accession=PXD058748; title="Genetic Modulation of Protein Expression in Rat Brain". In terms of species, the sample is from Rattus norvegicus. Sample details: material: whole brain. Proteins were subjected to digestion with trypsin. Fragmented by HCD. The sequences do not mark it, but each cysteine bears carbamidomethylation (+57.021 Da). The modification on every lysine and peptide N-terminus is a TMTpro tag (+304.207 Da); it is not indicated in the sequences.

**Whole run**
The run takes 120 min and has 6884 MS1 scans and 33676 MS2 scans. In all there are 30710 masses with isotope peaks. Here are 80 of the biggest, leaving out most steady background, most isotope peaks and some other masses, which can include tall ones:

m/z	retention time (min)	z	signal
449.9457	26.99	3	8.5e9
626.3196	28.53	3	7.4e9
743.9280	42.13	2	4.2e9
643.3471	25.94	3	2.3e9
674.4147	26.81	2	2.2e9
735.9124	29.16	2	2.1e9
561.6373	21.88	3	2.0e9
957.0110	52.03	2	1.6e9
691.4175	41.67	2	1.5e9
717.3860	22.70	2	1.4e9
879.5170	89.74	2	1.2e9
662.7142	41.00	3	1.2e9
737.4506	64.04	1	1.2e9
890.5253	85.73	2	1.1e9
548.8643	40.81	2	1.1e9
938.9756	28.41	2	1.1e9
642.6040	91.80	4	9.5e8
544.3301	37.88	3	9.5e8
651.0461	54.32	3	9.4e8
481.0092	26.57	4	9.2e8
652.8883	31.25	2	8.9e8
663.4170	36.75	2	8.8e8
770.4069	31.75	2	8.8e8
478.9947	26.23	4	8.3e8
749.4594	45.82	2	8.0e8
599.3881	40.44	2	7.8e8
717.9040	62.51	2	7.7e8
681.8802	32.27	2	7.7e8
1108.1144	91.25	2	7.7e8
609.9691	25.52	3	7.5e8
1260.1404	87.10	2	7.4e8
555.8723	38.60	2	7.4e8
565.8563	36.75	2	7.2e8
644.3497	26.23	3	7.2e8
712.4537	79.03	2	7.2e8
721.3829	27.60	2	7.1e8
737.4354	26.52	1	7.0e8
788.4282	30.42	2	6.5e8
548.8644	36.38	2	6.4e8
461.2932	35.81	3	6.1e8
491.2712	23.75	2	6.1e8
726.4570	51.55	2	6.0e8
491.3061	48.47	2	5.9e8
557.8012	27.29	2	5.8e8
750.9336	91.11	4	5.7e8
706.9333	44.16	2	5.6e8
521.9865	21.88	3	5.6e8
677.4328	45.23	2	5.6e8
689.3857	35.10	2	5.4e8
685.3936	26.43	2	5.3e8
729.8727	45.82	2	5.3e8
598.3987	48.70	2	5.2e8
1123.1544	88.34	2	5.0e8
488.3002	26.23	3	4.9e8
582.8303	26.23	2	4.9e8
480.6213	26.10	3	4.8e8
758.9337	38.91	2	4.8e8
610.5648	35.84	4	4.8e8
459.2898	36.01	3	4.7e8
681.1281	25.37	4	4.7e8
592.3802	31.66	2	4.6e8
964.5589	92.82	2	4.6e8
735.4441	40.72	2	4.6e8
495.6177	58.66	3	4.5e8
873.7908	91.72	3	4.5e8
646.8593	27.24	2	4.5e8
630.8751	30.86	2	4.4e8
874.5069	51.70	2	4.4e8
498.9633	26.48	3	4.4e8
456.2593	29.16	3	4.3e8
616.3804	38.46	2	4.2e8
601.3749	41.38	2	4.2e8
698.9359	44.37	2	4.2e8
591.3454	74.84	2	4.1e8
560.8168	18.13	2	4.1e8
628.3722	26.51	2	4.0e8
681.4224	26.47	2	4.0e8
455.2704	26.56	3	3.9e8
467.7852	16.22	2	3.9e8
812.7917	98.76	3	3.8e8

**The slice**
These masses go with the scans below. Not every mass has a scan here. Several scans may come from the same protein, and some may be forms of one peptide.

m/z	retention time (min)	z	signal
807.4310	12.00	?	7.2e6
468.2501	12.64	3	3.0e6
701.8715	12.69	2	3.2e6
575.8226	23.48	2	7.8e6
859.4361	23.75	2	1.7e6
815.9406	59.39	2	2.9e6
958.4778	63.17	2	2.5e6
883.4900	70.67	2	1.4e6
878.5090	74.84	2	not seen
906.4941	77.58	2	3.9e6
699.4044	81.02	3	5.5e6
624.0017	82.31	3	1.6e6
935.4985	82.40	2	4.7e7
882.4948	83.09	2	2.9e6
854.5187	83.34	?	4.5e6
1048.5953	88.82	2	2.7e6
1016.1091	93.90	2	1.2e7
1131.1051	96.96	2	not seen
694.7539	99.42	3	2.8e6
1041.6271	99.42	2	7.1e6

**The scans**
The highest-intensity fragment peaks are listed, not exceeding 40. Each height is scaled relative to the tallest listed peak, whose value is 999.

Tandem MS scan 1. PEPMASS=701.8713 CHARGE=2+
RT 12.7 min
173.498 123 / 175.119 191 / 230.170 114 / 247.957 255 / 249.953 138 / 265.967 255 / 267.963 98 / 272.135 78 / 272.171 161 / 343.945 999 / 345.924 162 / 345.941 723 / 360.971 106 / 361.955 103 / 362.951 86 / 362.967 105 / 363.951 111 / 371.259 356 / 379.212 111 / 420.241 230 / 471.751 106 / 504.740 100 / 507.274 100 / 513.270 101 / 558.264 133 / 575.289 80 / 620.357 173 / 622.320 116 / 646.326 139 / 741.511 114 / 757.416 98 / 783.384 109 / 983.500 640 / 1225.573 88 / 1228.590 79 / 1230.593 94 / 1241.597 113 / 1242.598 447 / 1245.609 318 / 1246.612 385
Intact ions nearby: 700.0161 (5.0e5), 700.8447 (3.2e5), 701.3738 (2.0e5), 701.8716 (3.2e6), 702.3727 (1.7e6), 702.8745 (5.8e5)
Match: DSLHANTANR
Posterior probability: 0.99
Fragment annotation: 175.119: y1 | 272.135: y2-NH3 | 420.241: b1 | 471.751: b6(2+) | 507.274: b2 | 513.270: b7-H2O(2+) | 558.264: y5-NH3 | 575.289: y5 | 620.357: b3 | 646.326: y6 | 757.416: b4 | 783.384: y7 | 983.500: y9

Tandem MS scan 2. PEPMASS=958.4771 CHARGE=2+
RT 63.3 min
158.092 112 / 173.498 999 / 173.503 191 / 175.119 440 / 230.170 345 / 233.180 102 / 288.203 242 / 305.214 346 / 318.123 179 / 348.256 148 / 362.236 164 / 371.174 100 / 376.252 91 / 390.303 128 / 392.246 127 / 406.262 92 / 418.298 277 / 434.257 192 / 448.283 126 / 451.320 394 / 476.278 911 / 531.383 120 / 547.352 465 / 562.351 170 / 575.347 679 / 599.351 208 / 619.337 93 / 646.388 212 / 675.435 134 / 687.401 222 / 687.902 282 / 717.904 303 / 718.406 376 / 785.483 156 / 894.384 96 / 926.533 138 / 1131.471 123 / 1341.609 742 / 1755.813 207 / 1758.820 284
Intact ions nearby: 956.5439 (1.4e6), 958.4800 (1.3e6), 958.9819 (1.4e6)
Match: GNVPLCTYCVICR
Posterior probability: 0.90
Fragment annotation: 158.092: y1-NH3 | 175.119: y1 | 305.214: cleaved tag | 318.123: y2-NH3 | 362.236: b1 | 371.174: int(PLC) | 448.283: a2 | 476.278: b2 | 547.352: a3 | 575.347: b3 | 785.483: b5 | 1131.471: y8 | 1341.609: y10

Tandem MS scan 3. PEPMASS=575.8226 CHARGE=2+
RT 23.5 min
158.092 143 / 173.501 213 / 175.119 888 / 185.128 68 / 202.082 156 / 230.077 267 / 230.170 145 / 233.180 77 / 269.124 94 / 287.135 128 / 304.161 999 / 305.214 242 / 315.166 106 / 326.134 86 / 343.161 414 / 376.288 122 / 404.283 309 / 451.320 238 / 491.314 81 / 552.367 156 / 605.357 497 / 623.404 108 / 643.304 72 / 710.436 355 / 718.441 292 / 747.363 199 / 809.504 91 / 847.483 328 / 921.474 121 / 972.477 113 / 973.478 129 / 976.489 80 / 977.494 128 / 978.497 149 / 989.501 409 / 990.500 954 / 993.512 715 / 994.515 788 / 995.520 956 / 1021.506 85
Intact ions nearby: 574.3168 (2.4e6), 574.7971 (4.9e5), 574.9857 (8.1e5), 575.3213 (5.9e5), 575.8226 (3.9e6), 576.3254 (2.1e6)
Match: VSNLEER
Posterior probability: 0.99
Fragment annotation: 158.092: y1-NH3 | 175.119: y1 | 287.135: y2-NH3 | 304.161: y2 | 305.214: cleaved tag | 315.166: int(SNL) | 376.288: a1 | 404.283: b1 | 491.314: b2 | 605.357: b3 | 643.304: y5-NH3 | 718.441: b4 | 747.363: y6 | 847.483: b5

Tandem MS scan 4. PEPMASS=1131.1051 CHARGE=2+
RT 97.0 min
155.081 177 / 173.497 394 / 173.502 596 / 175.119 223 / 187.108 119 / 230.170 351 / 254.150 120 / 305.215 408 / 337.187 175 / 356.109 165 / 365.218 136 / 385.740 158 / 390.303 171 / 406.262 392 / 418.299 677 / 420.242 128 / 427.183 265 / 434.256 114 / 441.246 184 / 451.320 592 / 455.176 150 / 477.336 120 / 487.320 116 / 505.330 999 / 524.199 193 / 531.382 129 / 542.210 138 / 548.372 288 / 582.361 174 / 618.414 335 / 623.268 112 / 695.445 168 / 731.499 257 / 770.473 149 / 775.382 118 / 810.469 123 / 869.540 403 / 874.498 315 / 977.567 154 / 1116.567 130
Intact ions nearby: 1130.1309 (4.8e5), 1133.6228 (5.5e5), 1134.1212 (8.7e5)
Match: TVILMDPFDDDLMK
Posterior probability: 0.98
Fragment annotation: 305.215: cleaved tag | 406.262: b1 | 451.320: y1 | 477.336: a2 | 487.320: b2-H2O | 505.330: b2 | 582.361: y2 | 618.414: b3 | 695.445: y3 | 731.499: b4 | 810.469: y4 | 977.567: b6

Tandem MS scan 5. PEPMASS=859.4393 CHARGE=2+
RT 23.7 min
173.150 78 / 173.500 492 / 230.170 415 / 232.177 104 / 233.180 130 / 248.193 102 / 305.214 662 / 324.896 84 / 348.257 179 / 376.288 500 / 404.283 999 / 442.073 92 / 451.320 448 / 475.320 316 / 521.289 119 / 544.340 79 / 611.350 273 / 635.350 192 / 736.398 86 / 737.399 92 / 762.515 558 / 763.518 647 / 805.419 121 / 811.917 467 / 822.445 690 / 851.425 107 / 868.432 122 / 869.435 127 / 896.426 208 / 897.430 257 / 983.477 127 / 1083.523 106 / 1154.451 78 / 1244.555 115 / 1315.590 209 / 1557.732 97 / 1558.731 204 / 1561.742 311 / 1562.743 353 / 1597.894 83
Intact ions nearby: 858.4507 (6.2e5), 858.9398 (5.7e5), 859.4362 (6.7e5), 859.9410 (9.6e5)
Match: VACTCPNCK
Posterior probability: 0.99
Fragment annotation: 305.214: cleaved tag | 376.288: a1 | 404.283: b1 | 451.320: y1 | 475.320: b2 | 611.350: y2 | 635.350: b3 | 736.398: b4 | 805.419: y4-NH3 | 822.445: y4 | 868.432: a5 | 869.435: a5 isotope | 896.426: b5 | 1083.523: y6

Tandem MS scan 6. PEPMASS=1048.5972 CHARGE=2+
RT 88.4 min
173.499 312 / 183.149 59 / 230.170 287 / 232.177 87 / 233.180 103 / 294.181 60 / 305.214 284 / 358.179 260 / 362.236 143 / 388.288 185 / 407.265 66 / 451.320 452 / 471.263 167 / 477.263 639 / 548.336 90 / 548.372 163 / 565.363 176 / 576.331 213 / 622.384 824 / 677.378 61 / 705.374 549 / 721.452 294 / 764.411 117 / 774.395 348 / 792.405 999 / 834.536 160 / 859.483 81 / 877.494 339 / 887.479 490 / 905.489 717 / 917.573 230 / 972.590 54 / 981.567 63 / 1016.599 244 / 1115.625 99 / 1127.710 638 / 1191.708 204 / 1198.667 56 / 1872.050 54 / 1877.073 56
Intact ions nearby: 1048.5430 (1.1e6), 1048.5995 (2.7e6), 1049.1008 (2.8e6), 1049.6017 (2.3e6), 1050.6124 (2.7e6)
Match: GDVESIPIM[Oxidation]LVGNK
Posterior probability: 0.99
Fragment annotation: 305.214: cleaved tag | 358.179: int(PIM[Oxidation]) | 362.236: b1 | 451.320: y1 | 471.263: int(IPIM[Oxidation]) | 477.263: b2 | 548.336: a3 | 565.363: y2 | 576.331: b3 | 622.384: y3 | 677.378: a4 | 705.374: b4 | 721.452: y4 | 764.411: a5 | 774.395: b5-H2O | 792.405: b5 | 834.536: y5 | 877.494: a6 | 887.479: b6-H2O | 905.489: b6 | 917.573: y6-CH4SO | 981.567: y6 | 1016.599: prec-CH4SO(2+) | 1115.625: b8 | 1127.710: y8-CH4SO | 1191.708: y8 | 1198.667: b9-CH4SO

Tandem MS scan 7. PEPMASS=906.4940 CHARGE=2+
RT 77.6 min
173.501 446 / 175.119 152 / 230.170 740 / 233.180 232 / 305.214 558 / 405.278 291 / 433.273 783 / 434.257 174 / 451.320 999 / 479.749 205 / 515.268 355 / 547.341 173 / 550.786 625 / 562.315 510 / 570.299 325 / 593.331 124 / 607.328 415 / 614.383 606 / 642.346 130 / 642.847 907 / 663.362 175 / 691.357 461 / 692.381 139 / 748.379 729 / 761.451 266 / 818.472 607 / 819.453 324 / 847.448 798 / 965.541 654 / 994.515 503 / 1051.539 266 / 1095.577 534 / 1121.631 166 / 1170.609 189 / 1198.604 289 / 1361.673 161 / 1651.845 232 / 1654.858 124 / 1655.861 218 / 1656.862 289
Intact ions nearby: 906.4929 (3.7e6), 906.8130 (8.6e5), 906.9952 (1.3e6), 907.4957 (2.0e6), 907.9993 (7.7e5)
Match: QEEGVFGFYK
Posterior probability: 0.99
Fragment annotation: 305.214: cleaved tag | 405.278: a1 | 433.273: b1 | 451.320: y1 | 562.315: b2 | 614.383: y2 | 663.362: a3 | 691.357: b3 | 748.379: b4 | 761.451: y3 | 818.472: y4 | 819.453: a5 | 847.448: b5 | 965.541: y5 | 994.515: b6 | 1051.539: b7 | 1121.631: y7 | 1170.609: a8 | 1198.604: b8 | 1361.673: b9

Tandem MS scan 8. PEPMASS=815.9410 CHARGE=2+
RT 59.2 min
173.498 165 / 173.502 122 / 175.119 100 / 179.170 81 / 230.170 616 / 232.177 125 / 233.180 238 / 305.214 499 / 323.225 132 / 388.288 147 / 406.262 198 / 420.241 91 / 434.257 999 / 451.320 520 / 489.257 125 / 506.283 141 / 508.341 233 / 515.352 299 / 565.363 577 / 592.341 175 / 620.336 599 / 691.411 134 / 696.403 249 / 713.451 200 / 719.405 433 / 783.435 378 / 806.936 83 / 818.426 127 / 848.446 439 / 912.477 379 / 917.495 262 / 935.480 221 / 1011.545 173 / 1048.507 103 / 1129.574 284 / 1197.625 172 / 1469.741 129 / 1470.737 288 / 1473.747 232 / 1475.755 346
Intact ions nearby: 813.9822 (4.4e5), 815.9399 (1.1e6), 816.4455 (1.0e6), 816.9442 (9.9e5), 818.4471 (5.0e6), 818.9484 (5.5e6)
Match: EWVESMGGK
Posterior probability: 0.99
Fragment annotation: 305.214: cleaved tag | 406.262: a1 | 434.257: b1 | 451.320: y1 | 508.341: y2 | 565.363: y3 | 592.341: a2 | 620.336: b2 | 691.411: a3 | 696.403: y4 | 719.405: b3 | 783.435: y5 | 806.936: prec-H2O(2+) | 848.446: b4 | 912.477: y6 | 935.480: b5 | 1011.545: y7 | 1048.507: b6-H2O | 1197.625: y8

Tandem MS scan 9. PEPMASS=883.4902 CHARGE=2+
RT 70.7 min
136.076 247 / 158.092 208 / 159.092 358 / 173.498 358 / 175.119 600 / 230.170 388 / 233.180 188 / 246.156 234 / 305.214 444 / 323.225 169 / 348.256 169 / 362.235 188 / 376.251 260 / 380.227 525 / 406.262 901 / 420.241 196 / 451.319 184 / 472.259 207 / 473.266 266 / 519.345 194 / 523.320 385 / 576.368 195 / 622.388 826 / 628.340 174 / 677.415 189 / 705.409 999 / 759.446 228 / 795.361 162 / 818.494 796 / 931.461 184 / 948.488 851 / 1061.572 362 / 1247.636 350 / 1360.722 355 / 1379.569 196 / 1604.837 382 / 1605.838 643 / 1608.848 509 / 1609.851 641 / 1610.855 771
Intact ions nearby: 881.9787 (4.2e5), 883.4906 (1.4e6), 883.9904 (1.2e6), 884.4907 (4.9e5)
Match: TLGEIPTYGLAGNR
Posterior probability: 0.90
Fragment annotation: 136.076: immonium Y | 158.092: y1-NH3 | 175.119: y1 | 305.214: cleaved tag | 406.262: b1 | 519.345: b2 | 576.368: b3 | 677.415: a4 | 705.409: b4 | 818.494: b5 | 931.461: y9-NH3 | 948.488: y9 | 1061.572: y10 | 1247.636: y12 | 1360.722: y13

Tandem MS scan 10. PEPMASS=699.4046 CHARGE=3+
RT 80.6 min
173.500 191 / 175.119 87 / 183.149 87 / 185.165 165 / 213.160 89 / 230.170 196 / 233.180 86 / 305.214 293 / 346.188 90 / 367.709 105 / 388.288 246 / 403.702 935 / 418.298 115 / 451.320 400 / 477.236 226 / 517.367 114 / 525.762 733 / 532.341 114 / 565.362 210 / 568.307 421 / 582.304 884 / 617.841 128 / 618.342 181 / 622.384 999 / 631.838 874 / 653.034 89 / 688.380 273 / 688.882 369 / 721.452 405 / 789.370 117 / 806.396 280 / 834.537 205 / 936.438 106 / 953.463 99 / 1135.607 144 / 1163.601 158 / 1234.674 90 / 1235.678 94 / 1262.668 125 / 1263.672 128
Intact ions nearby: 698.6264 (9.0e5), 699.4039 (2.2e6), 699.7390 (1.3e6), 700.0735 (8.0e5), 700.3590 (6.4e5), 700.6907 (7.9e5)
Match: DRDDFPIVLVGNK
Posterior probability: 0.99
Fragment annotation: 185.165: int(IV-CO) | 213.160: int(IV) | 305.214: cleaved tag | 346.188: b3(2+) | 403.702: b4(2+) | 451.320: y1 | 477.236: b5(2+) | 525.762: b6(2+) | 565.362: y2 | 582.304: b7(2+) | 622.384: y3 | 631.838: b8(2+) | 688.380: b9(2+) | 688.882: b9(2+) isotope | 721.452: y4 | 789.370: b4-NH3 | 806.396: b4 | 834.537: y5 | 936.438: b5-NH3 | 953.463: b5 | 1135.607: a7 | 1163.601: b7 | 1234.674: a8 | 1235.678: a8 isotope | 1262.668: b8 | 1263.672: b8 isotope

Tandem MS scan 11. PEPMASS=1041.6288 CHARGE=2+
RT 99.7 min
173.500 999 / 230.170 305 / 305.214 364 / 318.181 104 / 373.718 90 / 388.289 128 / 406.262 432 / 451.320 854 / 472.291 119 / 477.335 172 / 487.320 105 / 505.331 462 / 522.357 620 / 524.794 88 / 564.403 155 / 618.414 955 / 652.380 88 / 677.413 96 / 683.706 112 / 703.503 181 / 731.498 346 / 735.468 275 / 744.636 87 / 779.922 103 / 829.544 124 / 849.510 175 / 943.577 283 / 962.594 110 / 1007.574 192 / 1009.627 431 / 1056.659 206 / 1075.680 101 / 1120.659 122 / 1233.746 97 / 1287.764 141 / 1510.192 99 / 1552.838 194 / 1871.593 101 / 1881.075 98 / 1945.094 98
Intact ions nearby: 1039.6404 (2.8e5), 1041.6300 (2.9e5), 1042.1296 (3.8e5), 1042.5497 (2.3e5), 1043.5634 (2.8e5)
Match: TVLIM[Oxidation]ELINNVAK
Posterior probability: 0.99
Fragment annotation: 305.214: cleaved tag | 406.262: b1 | 451.320: y1 | 477.335: a2 | 487.320: b2-H2O | 505.331: b2 | 522.357: y2 | 618.414: b3 | 703.503: a4 | 731.498: b4 | 735.468: y4 | 849.510: y5 | 943.577: b6-CH4SO | 962.594: y6 | 1007.574: b6 | 1009.627: prec-CH4SO(2+) | 1056.659: b7-CH4SO | 1075.680: y7 | 1120.659: b7 | 1233.746: b8 | 1287.764: y9-CH4SO

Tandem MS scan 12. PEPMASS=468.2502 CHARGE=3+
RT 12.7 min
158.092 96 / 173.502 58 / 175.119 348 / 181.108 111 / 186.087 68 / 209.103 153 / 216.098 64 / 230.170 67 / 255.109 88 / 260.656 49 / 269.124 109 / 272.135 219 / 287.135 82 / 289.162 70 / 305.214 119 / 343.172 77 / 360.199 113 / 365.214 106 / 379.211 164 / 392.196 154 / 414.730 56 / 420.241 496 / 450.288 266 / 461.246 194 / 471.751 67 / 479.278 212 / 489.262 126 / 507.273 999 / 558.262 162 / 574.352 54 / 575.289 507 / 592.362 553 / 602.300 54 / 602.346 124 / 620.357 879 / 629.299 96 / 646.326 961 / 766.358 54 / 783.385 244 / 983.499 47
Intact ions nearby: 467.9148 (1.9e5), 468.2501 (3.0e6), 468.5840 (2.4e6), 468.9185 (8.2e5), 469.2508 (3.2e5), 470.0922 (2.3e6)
The same neutral mass as scan 1, in a different charge state and at about the same time. The peaks in common include scan 1's b2, b3, b6(2+), y1, y5, y6, y7 and y9.
Match: DSLHANTANR
Posterior probability: 0.99
Fragment annotation: 158.092: y1-NH3 | 175.119: y1 | 181.108: int(HA-CO) | 186.087: int(AN) | 209.103: int(HA) | 216.098: int(NT) | 269.124: int(ANT-H2O) | 272.135: y2-NH3 | 287.135: int(ANT) | 289.162: y2 | 305.214: cleaved tag | 343.172: y3-NH3 | 360.199: y3 | 379.211: b4(2+) | 392.196: y7(2+) | 414.730: b5(2+) | 420.241: b1 | 461.246: y4 | 471.751: b6(2+) | 479.278: a2 | 489.262: b2-H2O | 507.273: b2 | 558.262: y5-NH3 | 575.289: y5 | 592.362: a3 | 602.346: b3-H2O | 620.357: b3 | 629.299: y6-NH3 | 646.326: y6 | 766.358: y7-NH3 | 783.385: y7 | 983.499: y9

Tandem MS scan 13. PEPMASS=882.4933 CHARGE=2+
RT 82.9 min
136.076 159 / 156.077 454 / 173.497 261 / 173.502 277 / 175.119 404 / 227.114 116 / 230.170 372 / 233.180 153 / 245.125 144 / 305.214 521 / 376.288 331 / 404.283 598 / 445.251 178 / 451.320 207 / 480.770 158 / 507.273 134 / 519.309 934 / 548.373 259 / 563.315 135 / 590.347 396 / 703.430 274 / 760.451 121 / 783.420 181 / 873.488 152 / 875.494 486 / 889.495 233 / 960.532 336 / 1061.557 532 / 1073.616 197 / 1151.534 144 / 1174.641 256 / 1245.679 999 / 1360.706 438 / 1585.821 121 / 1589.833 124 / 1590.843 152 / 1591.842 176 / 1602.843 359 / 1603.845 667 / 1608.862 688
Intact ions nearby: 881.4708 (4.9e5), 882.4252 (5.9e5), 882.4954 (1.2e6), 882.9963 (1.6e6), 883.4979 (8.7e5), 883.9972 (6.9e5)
Match: VDALGEALQTTVSR
Posterior probability: 0.99
Fragment annotation: 175.119: y1 | 245.125: y2-NH3 | 305.214: cleaved tag | 376.288: a1 | 404.283: b1 | 519.309: b2 | 563.315: y5 | 590.347: b3 | 703.430: b4 | 760.451: b5 | 873.488: prec-H2O(2+) | 875.494: y8 | 889.495: b6 | 960.532: b7 | 1061.557: y10 | 1073.616: b8 | 1174.641: y11 | 1245.679: y12 | 1360.706: y13

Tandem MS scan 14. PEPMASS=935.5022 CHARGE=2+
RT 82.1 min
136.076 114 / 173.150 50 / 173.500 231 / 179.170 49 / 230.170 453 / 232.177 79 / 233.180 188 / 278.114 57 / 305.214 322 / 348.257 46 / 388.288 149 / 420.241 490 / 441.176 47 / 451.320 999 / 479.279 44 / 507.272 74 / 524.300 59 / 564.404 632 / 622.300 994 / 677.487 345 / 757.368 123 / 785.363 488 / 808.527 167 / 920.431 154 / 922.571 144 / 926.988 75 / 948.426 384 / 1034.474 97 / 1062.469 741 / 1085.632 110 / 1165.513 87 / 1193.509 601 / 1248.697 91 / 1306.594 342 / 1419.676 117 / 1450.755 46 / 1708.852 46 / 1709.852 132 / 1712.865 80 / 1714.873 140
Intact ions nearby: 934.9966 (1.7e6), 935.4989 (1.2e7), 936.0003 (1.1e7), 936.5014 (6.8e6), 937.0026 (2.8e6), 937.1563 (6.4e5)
Match: DSDYYNMLLK
Posterior probability: 0.99
Fragment annotation: 136.076: immonium Y | 278.114: int(YN) | 305.214: cleaved tag | 420.241: b1 | 441.176: int(YYN) | 451.320: y1 | 479.279: a2 | 507.272: b2 | 564.404: y2 | 622.300: b3 | 677.487: y3 | 757.368: a4 | 785.363: b4 | 808.527: y4 | 920.431: a5 | 922.571: y5 | 926.988: prec-NH3(2+) | 948.426: b5 | 1034.474: a6 | 1062.469: b6 | 1085.632: y6 | 1165.513: a7 | 1193.509: b7 | 1248.697: y7 | 1306.594: b8 | 1419.676: b9 | 1450.755: y9

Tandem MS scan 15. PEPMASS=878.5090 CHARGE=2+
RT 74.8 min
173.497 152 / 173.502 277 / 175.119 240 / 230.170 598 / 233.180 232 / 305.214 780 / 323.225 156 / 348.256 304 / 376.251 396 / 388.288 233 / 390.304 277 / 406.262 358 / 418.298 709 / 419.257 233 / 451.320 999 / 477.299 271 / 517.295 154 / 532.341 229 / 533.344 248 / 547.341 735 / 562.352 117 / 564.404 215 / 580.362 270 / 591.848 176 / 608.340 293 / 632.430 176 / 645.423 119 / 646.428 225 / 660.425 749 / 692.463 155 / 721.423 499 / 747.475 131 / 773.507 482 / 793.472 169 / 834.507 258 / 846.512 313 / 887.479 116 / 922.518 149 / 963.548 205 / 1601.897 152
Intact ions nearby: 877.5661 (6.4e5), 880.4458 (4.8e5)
Match: ATMLIENVEK
Posterior probability: 0.99
Fragment annotation: 305.214: cleaved tag | 348.256: a1 | 376.251: b1 | 451.320: y1 | 477.299: b2 | 562.352: y2-H2O | 580.362: y2 | 608.340: b3 | 721.423: b4 | 793.472: y4 | 834.507: b5 | 922.518: y5 | 963.548: b6

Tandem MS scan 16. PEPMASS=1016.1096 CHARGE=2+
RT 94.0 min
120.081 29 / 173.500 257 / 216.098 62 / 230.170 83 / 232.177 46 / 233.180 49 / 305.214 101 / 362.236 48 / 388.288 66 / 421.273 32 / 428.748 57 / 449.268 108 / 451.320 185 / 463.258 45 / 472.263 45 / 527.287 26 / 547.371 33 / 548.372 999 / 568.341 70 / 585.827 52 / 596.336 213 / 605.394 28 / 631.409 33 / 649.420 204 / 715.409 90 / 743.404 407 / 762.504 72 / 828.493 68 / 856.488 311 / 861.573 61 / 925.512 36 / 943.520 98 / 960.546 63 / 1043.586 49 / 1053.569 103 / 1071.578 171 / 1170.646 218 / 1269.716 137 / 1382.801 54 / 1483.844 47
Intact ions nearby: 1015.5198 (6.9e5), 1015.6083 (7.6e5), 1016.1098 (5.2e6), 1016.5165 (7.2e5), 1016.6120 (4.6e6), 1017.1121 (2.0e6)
Match: GSFFISQVVLTPK
Posterior probability: 0.99
Fragment annotation: 120.081: immonium F | 216.098: int(SQ) | 305.214: cleaved tag | 362.236: b1 | 421.273: a2 | 449.268: b2 | 451.320: y1 | 548.372: y2 | 568.341: a3 | 596.336: b3 | 631.409: y3-H2O | 649.420: y3 | 715.409: a4 | 743.404: b4 | 762.504: y4 | 828.493: a5 | 856.488: b5 | 861.573: y5 | 925.512: b6-H2O | 943.520: b6 | 1043.586: a7 | 1053.569: b7-H2O | 1071.578: b7 | 1170.646: b8 | 1269.716: b9 | 1382.801: b10 | 1483.844: b11

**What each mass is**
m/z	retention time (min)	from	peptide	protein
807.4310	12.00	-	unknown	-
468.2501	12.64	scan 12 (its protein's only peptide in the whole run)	DSLHANTANR	Cacng2 (rests on one peptide)
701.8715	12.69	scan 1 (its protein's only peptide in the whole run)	DSLHANTANR	Cacng2 (rests on one peptide)
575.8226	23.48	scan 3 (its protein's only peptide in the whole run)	VSNLEER	Olfm1 (rests on one peptide)
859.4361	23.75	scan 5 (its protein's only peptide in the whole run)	VACTCPNCK	Sp3 (rests on one peptide)
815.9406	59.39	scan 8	EWVESMGGK	St13
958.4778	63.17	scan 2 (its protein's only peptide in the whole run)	GNVPLCTYCVICR	Dgke (rests on one peptide)
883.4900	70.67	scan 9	TLGEIPTYGLAGNR	Sart1
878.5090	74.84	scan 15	ATMLIENVEK	Acsl5
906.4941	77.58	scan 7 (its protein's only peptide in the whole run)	QEEGVFGFYK	Slc25a46 (rests on one peptide)
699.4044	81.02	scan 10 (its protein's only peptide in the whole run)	DRDDFPIVLVGNK	Rras (rests on one peptide)
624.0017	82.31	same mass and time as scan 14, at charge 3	DSDYYNMLLK	Ap2b1
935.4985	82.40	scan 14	DSDYYNMLLK	Ap2b1
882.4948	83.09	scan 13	VDALGEALQTTVSR	Ubash3b
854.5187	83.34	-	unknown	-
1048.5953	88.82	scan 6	GDVESIPIM[Oxidation]LVGNK	Diras2
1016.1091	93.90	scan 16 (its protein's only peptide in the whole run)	GSFFISQVVLTPK	Plcxd3 (rests on one peptide)
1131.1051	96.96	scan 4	TVILMDPFDDDLMK	Acsl5
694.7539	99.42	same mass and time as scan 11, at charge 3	TVLIM[Oxidation]ELINNVAK	Atp5f1b
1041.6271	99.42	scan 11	TVLIM[Oxidation]ELINNVAK	Atp5f1b

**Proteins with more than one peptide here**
- Scans 4 and 15: 2 peptides of Long-chain-fatty-acid--CoA ligase 5 (Acsl5, O88813). These scans cover residues 191-200 and 208-221 of its 683 residues.